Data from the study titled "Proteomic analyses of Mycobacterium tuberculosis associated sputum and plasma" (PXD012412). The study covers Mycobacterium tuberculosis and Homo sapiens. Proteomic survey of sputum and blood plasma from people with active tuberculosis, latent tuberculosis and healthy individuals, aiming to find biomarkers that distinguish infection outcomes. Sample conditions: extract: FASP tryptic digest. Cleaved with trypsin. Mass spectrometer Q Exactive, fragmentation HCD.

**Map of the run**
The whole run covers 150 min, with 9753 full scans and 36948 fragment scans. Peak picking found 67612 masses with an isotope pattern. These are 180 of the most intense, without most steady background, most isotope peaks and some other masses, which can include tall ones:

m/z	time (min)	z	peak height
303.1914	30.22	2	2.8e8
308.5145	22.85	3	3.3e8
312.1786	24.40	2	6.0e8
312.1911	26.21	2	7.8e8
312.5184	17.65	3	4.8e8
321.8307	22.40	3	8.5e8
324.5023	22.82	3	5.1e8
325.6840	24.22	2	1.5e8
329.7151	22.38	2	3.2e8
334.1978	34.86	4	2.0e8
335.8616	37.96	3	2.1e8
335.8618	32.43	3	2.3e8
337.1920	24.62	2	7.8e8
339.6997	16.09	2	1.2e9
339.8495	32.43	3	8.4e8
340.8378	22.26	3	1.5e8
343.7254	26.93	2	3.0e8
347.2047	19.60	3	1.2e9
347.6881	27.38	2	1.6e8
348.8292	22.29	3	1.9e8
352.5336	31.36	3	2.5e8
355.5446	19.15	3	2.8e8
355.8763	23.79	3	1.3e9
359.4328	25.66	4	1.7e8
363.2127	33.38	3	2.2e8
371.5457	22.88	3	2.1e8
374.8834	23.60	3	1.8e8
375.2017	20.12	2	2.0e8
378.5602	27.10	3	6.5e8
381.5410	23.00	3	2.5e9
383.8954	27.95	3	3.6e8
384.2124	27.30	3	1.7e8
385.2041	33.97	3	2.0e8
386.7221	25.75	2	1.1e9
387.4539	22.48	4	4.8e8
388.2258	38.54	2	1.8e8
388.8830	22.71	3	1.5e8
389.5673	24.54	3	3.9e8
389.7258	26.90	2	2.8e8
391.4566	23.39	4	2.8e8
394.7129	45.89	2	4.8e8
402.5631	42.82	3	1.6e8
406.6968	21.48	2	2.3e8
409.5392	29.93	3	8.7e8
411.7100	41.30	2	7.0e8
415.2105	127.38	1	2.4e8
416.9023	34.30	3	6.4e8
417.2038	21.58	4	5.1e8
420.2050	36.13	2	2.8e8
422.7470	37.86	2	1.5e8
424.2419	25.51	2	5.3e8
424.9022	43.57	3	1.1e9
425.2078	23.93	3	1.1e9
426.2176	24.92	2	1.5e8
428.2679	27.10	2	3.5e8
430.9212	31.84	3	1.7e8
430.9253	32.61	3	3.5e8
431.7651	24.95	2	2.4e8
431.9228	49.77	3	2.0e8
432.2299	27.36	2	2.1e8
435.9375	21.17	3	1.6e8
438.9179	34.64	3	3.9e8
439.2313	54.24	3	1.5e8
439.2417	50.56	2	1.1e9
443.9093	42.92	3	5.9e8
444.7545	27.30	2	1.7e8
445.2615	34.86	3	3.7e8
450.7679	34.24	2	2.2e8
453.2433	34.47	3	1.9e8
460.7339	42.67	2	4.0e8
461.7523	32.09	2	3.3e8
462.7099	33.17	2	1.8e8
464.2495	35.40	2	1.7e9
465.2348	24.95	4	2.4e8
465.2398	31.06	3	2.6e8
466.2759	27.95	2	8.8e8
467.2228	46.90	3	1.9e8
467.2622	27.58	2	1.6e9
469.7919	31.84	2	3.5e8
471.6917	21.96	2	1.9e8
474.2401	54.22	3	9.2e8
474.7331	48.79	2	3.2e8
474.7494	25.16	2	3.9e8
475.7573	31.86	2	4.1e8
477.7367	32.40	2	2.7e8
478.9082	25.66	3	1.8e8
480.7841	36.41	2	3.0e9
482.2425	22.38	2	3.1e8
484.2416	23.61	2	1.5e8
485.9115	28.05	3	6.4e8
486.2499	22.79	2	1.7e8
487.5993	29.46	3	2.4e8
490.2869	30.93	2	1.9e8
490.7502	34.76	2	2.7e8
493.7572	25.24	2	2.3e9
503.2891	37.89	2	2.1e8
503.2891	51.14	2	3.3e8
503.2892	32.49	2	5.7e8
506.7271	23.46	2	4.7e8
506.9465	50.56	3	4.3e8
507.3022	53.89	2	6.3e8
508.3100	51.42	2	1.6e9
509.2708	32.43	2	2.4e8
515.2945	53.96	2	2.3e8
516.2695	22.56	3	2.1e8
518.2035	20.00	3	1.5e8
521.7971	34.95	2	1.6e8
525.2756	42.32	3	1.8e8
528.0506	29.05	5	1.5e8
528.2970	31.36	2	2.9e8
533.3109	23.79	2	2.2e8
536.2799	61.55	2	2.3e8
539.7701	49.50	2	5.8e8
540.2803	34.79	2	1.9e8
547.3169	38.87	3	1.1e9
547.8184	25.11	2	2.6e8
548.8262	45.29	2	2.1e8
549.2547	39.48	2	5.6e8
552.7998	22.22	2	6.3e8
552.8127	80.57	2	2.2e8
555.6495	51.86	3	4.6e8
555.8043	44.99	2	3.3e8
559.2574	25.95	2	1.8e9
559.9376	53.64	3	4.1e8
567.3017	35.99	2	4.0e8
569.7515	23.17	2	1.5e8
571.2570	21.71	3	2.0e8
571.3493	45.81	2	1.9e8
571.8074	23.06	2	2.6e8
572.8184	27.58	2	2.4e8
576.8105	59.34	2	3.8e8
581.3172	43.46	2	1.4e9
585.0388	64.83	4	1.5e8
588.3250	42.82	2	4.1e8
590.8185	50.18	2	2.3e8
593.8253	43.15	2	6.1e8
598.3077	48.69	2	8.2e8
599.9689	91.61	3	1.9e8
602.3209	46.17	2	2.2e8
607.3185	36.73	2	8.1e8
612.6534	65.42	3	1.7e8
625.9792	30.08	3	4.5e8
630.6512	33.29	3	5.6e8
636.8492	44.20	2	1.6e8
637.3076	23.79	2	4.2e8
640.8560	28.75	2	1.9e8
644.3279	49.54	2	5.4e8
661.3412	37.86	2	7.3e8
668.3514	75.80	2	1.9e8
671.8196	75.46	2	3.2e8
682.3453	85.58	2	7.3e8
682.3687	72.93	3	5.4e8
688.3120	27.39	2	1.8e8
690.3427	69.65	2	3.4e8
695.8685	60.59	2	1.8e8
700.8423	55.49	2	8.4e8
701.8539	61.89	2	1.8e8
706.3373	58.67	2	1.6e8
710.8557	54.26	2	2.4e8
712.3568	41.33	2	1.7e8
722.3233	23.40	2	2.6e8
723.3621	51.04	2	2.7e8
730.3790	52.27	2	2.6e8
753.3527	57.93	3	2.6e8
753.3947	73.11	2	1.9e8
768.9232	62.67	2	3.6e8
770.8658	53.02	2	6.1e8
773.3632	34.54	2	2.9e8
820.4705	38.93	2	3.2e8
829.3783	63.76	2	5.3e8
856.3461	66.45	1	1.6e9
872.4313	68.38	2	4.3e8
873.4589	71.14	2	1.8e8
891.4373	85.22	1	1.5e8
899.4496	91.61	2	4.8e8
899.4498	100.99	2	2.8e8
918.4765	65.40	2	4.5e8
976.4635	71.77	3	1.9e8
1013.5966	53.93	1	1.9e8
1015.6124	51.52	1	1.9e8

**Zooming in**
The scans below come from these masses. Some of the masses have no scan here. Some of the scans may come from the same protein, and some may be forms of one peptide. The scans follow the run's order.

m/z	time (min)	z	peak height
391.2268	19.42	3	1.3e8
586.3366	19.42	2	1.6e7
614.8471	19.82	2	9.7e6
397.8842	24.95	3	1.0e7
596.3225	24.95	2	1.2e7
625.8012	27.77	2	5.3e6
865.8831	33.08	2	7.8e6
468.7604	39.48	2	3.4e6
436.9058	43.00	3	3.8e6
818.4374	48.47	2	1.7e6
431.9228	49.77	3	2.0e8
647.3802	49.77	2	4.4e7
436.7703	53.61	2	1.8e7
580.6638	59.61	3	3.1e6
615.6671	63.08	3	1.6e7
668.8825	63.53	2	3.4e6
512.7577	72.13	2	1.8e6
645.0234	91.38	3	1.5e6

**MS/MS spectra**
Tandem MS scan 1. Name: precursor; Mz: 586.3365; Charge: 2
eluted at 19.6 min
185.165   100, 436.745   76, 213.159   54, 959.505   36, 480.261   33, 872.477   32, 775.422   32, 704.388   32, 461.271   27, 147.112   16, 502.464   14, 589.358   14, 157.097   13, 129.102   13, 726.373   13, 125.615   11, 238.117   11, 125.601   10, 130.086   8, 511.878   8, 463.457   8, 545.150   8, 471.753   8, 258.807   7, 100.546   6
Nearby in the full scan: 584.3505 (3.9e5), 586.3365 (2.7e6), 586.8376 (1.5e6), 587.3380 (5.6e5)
Fragment annotation: 147.11 is y1 +K | 461.27 is y4 +TNV | 589.36 is y5 +K | 704.39 is y6 +D | 775.42 is y7 +A | 872.48 is y8 +P | 436.75 is y8^2 | 959.51 is y9 +S | 480.26 is y9^2 | 213.16 is b2 +VL | 129.10 is y1-18 | 130.09 is y1-17 | 471.75 is y9-17^2 | 185.17 is a2
Candidates: {"VLSPADKTNVK": "near certain, 99%"}
Protein: Hemoglobin subunit alpha (HBA1, P69905) (or a close relative)

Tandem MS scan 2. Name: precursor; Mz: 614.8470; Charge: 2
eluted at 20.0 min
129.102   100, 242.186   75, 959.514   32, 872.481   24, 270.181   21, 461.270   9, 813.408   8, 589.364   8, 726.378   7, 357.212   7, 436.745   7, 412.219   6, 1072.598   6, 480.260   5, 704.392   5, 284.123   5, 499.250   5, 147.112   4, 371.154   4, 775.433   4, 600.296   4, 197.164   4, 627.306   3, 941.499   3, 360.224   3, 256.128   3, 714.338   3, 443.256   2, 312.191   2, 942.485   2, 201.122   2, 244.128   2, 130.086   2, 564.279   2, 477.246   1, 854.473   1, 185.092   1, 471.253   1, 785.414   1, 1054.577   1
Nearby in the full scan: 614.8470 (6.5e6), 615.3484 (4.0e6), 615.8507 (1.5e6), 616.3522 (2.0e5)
Compared with scan 1, this peptide measures about 57.02 Da heavier. Recurring here: scan 1's y4, y5, y6, y7, y8, y8^2, y9 and y9^2. Moved by the same mass: scan 1's b2 to 270.18.
Fragment annotation: 147.11 is y1 +K | 360.22 is y3 +NV | 461.27 is y4 +T | 589.36 is y5 +K | 704.39 is y6 +D | 775.43 is y7 +A | 872.48 is y8 +P | 436.75 is y8^2 | 959.51 is y9 +S | 480.26 is y9^2 | 1072.60 is y10 +L | 270.18 is b2 +[+57.0215]-VL | 357.21 is b3 +S | 130.09 is y1-17 | 443.26 is y4-18 | 854.47 is y8-18 | 941.50 is y9-18 | 942.49 is y9-17 | 471.25 is y9-18^2 | 1054.58 is y10-18 | 129.10 is a1 | 242.19 is a2 | 185.09 is internal SP | 201.12 is internal LS | 244.13 is internal DK | 256.13 is internal SPA | 284.12 is internal PAD | 371.15 is internal SPAD | 412.22 is internal PADK | 627.31 is internal PADKTN
Candidates: {"[+57.0215]-VLSPADKTNVK": "likely, 80%"}
Protein: Hemoglobin subunit alpha (HBA1, P69905) (or a close relative), if the peptide is right

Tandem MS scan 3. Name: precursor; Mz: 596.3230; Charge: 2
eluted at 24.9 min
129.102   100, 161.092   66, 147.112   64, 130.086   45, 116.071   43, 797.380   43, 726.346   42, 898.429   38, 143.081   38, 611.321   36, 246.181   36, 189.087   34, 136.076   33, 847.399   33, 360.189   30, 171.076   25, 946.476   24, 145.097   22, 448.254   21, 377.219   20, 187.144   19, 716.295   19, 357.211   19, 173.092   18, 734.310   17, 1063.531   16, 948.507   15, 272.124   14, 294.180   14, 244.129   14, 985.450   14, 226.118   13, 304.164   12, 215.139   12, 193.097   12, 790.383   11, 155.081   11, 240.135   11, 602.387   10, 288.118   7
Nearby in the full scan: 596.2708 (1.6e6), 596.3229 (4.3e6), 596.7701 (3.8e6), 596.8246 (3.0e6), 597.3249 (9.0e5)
Fragment annotation: 147.11 is y1 +K | 246.18 is y2 +V | 602.39 is y6 | 948.51 is y9 +SC[+57.0215]V | 1063.53 is y10 +D | 244.13 is b2 +KD | 734.31 is b7 | 847.40 is b8 +L | 946.48 is b9 +V | 129.10 is y1-18 | 130.09 is y1-17 | 226.12 is b2-18 | 716.30 is b7-18 | 357.21 is internal VGSL
Candidates: {"KDSC[+57.0215]VGSLVVK": "near certain, 99%"}
Protein: Complement C3 (C3, P01024)

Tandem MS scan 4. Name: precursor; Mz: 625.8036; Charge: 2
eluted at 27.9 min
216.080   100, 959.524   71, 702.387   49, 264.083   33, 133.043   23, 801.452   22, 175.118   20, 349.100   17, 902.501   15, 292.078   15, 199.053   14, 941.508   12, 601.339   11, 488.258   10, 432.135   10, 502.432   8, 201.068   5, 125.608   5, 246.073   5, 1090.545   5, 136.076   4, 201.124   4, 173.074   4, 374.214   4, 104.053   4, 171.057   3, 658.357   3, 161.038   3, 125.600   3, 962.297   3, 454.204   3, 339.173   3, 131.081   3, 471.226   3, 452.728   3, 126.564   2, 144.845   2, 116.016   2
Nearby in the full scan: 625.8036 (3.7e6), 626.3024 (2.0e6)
Fragment annotation: 175.12 is y1 +R | 374.21 is y3 +QA | 488.26 is y4 +N | 601.34 is y5 +L | 702.39 is y6 +T | 801.45 is y7 +V | 902.50 is y8 +T | 959.52 is y9 +G | 292.08 is b2 +C[+57.0215]M | 349.10 is b3 +G | 471.23 is y4-17 | 941.51 is y9-18 | 432.14 is b4-18 | 133.04 is a1 | 264.08 is a2 | 201.12 is internal TV | 104.05 is immonium M
Candidates: {"C[+57.0215]MGTVTLNQAR": "near certain, 99%"}
Protein: Cathelicidin antimicrobial peptide (CAMP, P49913)

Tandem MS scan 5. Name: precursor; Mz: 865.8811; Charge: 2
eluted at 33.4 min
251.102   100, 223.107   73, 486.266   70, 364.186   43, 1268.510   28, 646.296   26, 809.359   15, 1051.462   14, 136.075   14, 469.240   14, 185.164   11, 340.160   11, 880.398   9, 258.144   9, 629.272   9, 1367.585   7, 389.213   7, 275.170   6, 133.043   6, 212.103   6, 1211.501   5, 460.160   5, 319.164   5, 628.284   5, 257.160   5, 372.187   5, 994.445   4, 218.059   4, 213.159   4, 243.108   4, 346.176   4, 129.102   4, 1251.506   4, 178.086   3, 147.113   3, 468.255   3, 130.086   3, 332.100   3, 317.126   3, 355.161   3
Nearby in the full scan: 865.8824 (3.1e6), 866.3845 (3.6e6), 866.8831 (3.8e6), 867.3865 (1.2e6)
Fragment annotation: 147.11 is y1 +K | 275.17 is y2 +Q | 389.21 is y3 +N | 486.27 is y4 +P | 646.30 is y5 +C[+57.0215] | 809.36 is y6 +Y | 880.40 is y7 +A | 994.45 is y8 +N | 1051.46 is y9 +G | 1211.50 is y10 +C[+57.0215] | 1268.51 is y11 +G | 1367.59 is y12 +V | 251.10 is b2 +SY | 364.19 is b3 +L | 129.10 is y1-18 | 130.09 is y1-17 | 257.16 is y2-18 | 258.14 is y2-17 | 372.19 is y3-17 | 468.26 is y4-18 | 469.24 is y4-17 | 629.27 is y5-17 | 346.18 is b3-18 | 223.11 is a2 | 185.16 is internal LV-28 | 212.10 is internal PN | 213.16 is internal LV | 218.06 is internal GC[+57.0215] | 243.11 is internal NQ | 317.13 is internal VGC[+57.0215] | 332.10 is internal C[+57.0215]GN | 340.16 is internal PNQ | 133.04 is immonium C(cam) | 136.08 is immonium Y
Candidates: {"SYLVGC[+57.0215]GNAYC[+57.0215]PNQK": "near certain, 99%"}
Protein: Cysteine-rich secretory protein 3 (CRISP3, P54108)

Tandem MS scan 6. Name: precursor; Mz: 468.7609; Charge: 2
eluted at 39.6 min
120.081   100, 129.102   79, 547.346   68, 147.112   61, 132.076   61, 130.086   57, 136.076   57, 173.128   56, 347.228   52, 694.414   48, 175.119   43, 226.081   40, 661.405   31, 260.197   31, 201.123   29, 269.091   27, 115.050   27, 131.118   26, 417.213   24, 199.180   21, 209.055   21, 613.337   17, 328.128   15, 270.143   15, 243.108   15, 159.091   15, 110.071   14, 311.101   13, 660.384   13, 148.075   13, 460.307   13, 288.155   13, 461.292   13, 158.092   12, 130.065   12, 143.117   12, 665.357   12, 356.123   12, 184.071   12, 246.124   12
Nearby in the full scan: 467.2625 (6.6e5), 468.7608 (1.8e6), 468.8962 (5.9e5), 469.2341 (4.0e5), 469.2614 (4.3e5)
Fragment annotation: 347.23 is y3 +KLS | 460.31 is y4 +L | 547.35 is y5 +S | 694.41 is y6 +F | 243.11 is b2 +NQ | 201.12 is y2-18 | 226.08 is b2-17 | 120.08 is immonium F
Candidates: {"NQFSLKLS": "near certain, 99%"}
Protein: Immunoglobulin heavy variable 4-34 (IGHV4-34, P06331) (or a close relative)

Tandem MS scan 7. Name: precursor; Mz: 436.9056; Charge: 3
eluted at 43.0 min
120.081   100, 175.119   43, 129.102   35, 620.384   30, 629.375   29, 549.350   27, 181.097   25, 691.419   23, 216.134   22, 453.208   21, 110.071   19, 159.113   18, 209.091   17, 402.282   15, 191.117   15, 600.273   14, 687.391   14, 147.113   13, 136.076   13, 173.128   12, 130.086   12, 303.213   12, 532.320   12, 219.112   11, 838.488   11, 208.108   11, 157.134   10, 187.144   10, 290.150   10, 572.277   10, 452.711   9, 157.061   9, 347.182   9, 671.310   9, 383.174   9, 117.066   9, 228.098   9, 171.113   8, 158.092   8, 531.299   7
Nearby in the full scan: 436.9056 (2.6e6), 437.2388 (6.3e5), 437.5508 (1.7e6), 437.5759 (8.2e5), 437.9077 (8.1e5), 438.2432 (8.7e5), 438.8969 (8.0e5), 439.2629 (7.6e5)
Fragment annotation: 175.12 is y1 +R | 303.21 is y2 +K | 402.28 is y3 +V | 549.35 is y4 +F | 620.38 is y5 +A | 691.42 is y6 +A | 838.49 is y7 +F | 158.09 is y1-17 | 532.32 is y4-17 | 208.11 is b2-18 | 209.09 is b2-17 | 453.21 is b5-18 | 600.27 is b6-18 | 671.31 is b7-18 | 191.12 is internal AF-28 | 219.11 is internal AF | 290.15 is internal AFA | 120.08 is immonium F
Candidates: {"QPSSAFAAFVKR": "near certain, 99%"}
Protein: Complement C3 (C3, P01024)

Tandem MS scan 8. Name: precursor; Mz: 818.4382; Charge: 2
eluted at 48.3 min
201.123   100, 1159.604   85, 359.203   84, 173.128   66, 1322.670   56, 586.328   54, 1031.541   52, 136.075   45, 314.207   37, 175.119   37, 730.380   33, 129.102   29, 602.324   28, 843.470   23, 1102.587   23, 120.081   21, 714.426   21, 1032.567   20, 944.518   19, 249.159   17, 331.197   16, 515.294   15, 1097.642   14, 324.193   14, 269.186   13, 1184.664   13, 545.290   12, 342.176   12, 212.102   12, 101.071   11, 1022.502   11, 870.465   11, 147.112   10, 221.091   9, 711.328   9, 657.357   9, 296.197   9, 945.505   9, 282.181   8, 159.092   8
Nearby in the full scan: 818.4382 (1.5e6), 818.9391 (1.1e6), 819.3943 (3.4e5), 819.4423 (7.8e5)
Fragment annotation: 175.12 is y1 +R | 359.20 is y3 +PS | 515.29 is y5 +GV | 602.32 is y6 +S | 730.38 is y7 +Q | 843.47 is y8 +L | 1159.60 is y12 | 1322.67 is y13 +Y | 201.12 is b2 +SL | 314.21 is b3 +I | 342.18 is y3-17 | 296.20 is b3-18 | 173.13 is a2 | 101.07 is immonium Q | 136.08 is immonium Y
Candidates: {"SLIYAASSLQSGVPSR": "near certain, 99%"}
Protein: Immunoglobulin kappa variable 1D-16 (IGKV1D-16, P01601)

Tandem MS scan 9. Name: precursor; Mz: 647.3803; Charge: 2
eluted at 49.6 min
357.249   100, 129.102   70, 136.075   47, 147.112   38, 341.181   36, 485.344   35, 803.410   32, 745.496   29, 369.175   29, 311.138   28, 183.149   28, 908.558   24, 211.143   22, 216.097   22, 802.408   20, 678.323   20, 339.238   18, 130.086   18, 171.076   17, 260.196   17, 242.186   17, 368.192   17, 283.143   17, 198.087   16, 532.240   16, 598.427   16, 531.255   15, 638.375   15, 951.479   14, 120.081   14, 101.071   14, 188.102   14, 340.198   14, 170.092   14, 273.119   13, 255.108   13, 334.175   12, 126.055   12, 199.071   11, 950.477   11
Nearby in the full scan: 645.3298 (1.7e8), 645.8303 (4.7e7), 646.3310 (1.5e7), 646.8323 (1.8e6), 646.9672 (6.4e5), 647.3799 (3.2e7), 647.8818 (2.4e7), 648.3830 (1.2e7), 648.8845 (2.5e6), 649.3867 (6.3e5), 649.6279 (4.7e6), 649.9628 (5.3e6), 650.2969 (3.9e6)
Fragment annotation: 147.11 is y1 +K | 260.20 is y2 +L | 357.25 is y3 +P | 485.34 is y4 +K | 598.43 is y5 +I | 745.50 is y6 +F | 908.56 is y7 +Y | 216.10 is b2 +QS | 273.12 is b3 +G | 129.10 is y1-18 | 130.09 is y1-17 | 242.19 is y2-18 | 339.24 is y3-18 | 198.09 is b2-18 | 199.07 is b2-17 | 255.11 is b3-18 | 368.19 is b4-18 | 369.18 is b4-17 | 531.26 is b5-18 | 532.24 is b5-17 | 678.32 is b6-18 | 101.07 is a1 | 188.10 is a2 | 638.38 is p-18^2 | 183.15 is internal PL-28 | 211.14 is internal PL | 283.14 is internal YF-28 | 311.14 is internal YF | 334.18 is internal GLY | 120.08 is immonium F | 136.08 is immonium Y
Candidates: {"QSGLYFIKPLK": "near certain, 99%"}
Protein: Fibrinogen gamma chain (FGG, P02679)

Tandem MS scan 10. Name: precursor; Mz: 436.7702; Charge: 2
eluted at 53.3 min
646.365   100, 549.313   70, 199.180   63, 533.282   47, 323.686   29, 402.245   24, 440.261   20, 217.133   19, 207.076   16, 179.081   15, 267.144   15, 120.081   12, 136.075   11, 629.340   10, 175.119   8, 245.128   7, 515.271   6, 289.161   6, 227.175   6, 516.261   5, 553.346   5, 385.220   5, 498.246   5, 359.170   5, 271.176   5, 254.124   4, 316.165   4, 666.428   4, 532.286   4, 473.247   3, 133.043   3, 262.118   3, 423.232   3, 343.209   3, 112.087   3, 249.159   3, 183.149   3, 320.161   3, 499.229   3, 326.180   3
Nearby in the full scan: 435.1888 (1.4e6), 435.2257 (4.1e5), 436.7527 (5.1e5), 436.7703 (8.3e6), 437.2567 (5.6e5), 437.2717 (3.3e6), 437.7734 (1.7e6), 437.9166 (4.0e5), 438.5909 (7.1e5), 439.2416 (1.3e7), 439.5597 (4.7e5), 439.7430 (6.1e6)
Fragment annotation: 402.25 is y3 +NRL | 549.31 is y4 +F | 646.37 is y5 +P | 323.69 is y5^2 | 227.18 is b2 +II | 271.18 is y2-17 | 385.22 is y3-17 | 532.29 is y4-17 | 629.34 is y5-17 | 199.18 is a2 | 217.13 is internal PF-28 | 245.13 is internal PF | 262.12 is internal FN | 359.17 is internal PFN | 515.27 is internal PFNR | 112.09 is immonium R-17 | 120.08 is immonium F
Candidates: {"IIPFNRL": "very likely, 90%"}
Protein: Fibrinogen gamma chain (FGG, P02679)

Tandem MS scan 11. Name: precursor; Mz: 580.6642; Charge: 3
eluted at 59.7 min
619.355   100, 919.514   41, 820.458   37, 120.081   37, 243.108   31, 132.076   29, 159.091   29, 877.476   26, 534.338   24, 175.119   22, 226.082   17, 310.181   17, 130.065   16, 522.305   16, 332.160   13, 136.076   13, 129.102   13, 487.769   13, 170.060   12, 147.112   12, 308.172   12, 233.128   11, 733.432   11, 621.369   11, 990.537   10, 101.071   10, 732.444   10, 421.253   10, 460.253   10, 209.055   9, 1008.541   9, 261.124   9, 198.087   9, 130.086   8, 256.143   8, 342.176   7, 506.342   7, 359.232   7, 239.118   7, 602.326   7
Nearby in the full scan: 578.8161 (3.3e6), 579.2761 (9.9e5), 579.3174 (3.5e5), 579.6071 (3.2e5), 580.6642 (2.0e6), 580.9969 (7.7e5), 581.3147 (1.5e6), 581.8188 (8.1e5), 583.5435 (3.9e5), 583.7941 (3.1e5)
Fragment annotation: 175.12 is y1 +R | 522.31 is y4 +YAL | 619.36 is y5 +P | 310.18 is y5^2 | 732.44 is y6 +I | 308.17 is b2 +IH[+57.0215] | 421.25 is b3 +L | 534.34 is b4 +I | 621.37 is b5 +S | 1008.54 is b9 | 602.33 is y5-17 | 460.25 is b8-18^2 | 990.54 is b9-18 | 506.34 is a4 | 233.13 is internal PY-28 | 261.12 is internal PY | 332.16 is internal PYA | 101.07 is immonium Q | 136.08 is immonium Y
Candidates: {"IH[+57.0215]LISTQSAIPYALR": "toss-up, 45%", "[+57.0215]-IHLISTQSAIPYALR": "long shot, 25%"}
Too few site-determining ions to place the modification firmly.
Protein: Fibrinogen gamma chain (FGG, P02679), if the peptide is right

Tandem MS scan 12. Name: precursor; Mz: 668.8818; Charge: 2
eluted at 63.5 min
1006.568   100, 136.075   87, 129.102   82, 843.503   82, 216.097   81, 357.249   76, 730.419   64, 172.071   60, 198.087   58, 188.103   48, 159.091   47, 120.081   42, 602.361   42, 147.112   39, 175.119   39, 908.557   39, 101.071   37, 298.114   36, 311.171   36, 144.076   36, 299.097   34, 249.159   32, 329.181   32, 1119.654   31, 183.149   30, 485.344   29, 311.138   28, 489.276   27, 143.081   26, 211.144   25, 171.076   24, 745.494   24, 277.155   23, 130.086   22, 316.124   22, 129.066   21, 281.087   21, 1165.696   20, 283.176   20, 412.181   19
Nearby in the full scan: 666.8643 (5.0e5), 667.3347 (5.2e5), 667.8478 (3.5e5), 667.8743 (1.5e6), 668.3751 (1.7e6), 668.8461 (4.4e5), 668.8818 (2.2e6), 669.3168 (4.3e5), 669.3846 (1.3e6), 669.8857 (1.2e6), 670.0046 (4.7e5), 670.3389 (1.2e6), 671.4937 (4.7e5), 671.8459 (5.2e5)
Relative to scan 9, this peptide measures about 43.00 Da heavier. Recurring here: scan 9's y1, y3, y4, y6 and y7. Moved by the same mass: scan 9's b3 to 316.12.
Fragment annotation: 147.11 is y1 +K | 357.25 is y3 +PL | 485.34 is y4 +K | 745.49 is y6 +FI | 908.56 is y7 +Y | 1165.70 is y10 +SGL | 172.07 is b1 +[+43.0058]-Q | 316.12 is b3 +SG | 129.10 is y1-18 | 130.09 is y1-17 | 298.11 is b3-18 | 299.10 is b3-17 | 412.18 is b4-17 | 144.08 is a1 | 101.07 is immonium Q | 120.08 is immonium F | 136.08 is immonium Y
Candidates: {"[+43.0058]-QSGLYFIKPLK": "likely, 80%"}
Protein: Fibrinogen gamma chain (FGG, P02679), if the peptide is right

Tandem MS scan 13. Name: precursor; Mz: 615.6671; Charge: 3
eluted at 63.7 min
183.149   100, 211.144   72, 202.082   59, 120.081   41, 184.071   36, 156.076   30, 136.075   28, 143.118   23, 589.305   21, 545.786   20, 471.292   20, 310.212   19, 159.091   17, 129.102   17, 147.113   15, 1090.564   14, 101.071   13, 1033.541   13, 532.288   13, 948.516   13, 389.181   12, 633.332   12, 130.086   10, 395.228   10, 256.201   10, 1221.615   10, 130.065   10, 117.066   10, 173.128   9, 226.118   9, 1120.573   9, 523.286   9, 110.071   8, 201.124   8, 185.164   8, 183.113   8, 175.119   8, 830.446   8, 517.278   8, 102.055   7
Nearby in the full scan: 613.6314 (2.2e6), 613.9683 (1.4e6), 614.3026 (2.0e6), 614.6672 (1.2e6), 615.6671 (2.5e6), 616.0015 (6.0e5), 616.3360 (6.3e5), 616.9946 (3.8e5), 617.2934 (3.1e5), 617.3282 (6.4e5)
Fragment annotation: 147.11 is y1 +K | 395.23 is y3 +FT | 532.29 is y4 +H | 1033.54 is y8 | 517.28 is y8^2 | 1120.57 is y9 +S | 1221.62 is y10 +T | 202.08 is b2 +[+57.0215]-SG | 129.10 is y1-18 | 130.09 is y1-17 | 184.07 is b2-18 | 117.07 is a1 | 310.21 is internal PIV | 389.18 is internal PYQ | 101.07 is immonium Q | 110.07 is immonium H | 120.08 is immonium F | 136.08 is immonium Y
Candidates: {"[+57.0215]-SGIPIVTSPYQIHFTK": "toss-up, 40%"}
Protein: Complement C3 (C3, P01024), if the peptide is right

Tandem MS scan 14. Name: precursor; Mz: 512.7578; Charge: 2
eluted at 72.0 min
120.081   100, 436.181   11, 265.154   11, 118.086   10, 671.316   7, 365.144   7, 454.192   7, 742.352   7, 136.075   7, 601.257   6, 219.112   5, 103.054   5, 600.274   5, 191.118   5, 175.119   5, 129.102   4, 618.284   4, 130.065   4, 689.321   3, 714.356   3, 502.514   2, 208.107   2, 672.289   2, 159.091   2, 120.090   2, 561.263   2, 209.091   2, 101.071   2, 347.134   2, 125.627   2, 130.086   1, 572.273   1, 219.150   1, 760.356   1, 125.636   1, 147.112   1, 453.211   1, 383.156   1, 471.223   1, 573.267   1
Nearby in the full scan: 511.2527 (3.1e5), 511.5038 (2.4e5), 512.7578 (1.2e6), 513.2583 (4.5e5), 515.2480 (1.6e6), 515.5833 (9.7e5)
Fragment annotation: 118.09 is y1 +V | 265.15 is y2 +F | 471.22 is b5 | 618.28 is b6 +F | 689.32 is b7 +A | 760.36 is b8 +A | 208.11 is b2-18 | 209.09 is b2-17 | 383.16 is b4-17 | 453.21 is b5-18 | 454.19 is b5-17 | 600.27 is b6-18 | 601.26 is b6-17 | 671.32 is b7-18 | 672.29 is b7-17 | 742.35 is b8-18 | 101.07 is a1 | 191.12 is internal AF-28 | 219.11 is internal AF | 561.26 is internal PSSAFA | 120.08 is immonium F
Candidates: {"QPSSAFAAFV": "near certain, 99%"}
Protein: Complement C3 (C3, P01024)

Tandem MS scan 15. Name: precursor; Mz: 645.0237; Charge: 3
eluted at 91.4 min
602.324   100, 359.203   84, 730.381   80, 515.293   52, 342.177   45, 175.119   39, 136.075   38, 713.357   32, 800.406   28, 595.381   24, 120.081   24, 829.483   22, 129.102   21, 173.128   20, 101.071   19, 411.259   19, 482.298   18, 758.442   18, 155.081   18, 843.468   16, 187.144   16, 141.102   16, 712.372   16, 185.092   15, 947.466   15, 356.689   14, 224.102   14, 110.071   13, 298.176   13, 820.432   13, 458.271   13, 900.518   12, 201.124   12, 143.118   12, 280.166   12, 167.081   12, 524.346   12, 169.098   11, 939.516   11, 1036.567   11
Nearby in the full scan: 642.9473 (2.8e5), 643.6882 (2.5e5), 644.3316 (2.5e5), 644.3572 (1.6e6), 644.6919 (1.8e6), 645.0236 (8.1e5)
Fragment annotation: 175.12 is y1 +R | 359.20 is y3 +PS | 458.27 is y4 +V | 515.29 is y5 +G | 602.32 is y6 +S | 730.38 is y7 +Q | 843.47 is y8 +L | 169.10 is b2 +AP | 342.18 is y3-17 | 712.37 is y7-18 | 713.36 is y7-17 | 356.69 is y7-18^2 | 280.17 is b3-17 | 141.10 is a2 | 167.08 is internal PS-18 | 173.13 is internal SL-28 | 185.09 is internal PS | 201.12 is internal SL | 101.07 is immonium Q | 136.08 is immonium Y
Candidates: {"APKSLIYAASSLQSGVPSR selected as M+1": "very likely, 90%"}
Protein: Immunoglobulin kappa variable 1D-16 (IGKV1D-16, P01601)

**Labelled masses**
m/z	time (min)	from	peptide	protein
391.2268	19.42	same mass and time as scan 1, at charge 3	VLSPADKTNVK	HBA1 (or a close relative)
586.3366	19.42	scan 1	VLSPADKTNVK	HBA1 (or a close relative)
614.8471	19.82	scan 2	[+57.0215]-VLSPADKTNVK (uncertain)	HBA1 (or a close relative), if the peptide is right
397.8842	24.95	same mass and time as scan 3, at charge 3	KDSC[+57.0215]VGSLVVK	C3
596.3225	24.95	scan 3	KDSC[+57.0215]VGSLVVK	C3
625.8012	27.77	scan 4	C[+57.0215]MGTVTLNQAR	CAMP
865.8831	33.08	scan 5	SYLVGC[+57.0215]GNAYC[+57.0215]PNQK	CRISP3
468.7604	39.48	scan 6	NQFSLKLS	IGHV4-34 (or a close relative)
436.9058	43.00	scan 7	QPSSAFAAFVKR	C3
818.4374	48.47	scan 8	SLIYAASSLQSGVPSR	IGKV1D-16
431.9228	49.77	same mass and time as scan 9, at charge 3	QSGLYFIKPLK	FGG
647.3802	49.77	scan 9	QSGLYFIKPLK	FGG
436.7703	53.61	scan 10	IIPFNRL	FGG
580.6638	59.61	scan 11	IH[+57.0215]LISTQSAIPYALR (only a guess)	FGG, if the peptide is right
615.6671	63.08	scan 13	[+57.0215]-SGIPIVTSPYQIHFTK (only a guess)	C3, if the peptide is right
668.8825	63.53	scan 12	[+43.0058]-QSGLYFIKPLK (uncertain)	FGG, if the peptide is right
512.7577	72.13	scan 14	QPSSAFAAFV	C3
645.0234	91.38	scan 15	APKSLIYAASSLQSGVPSR selected as M+1	IGKV1D-16

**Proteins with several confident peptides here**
- Scans 3, 7 and 14: 3 peptides of Complement C3 (C3, P01024). These scans cover residues 556-566 and 1061-1072 of its 1663 residues. Scan 13 may belong here too.
- Scans 8 and 15: 2 peptides of Immunoglobulin kappa variable 1D-16 (IGKV1D-16, P01601). These scans cover residues 65-83 of its 117 residues.
- Scans 9 and 10: 2 peptides of Fibrinogen gamma chain (FGG, P02679). These scans cover residues 189-199 and 412-418 of its 453 residues. Scans 11 and 12 may belong here too.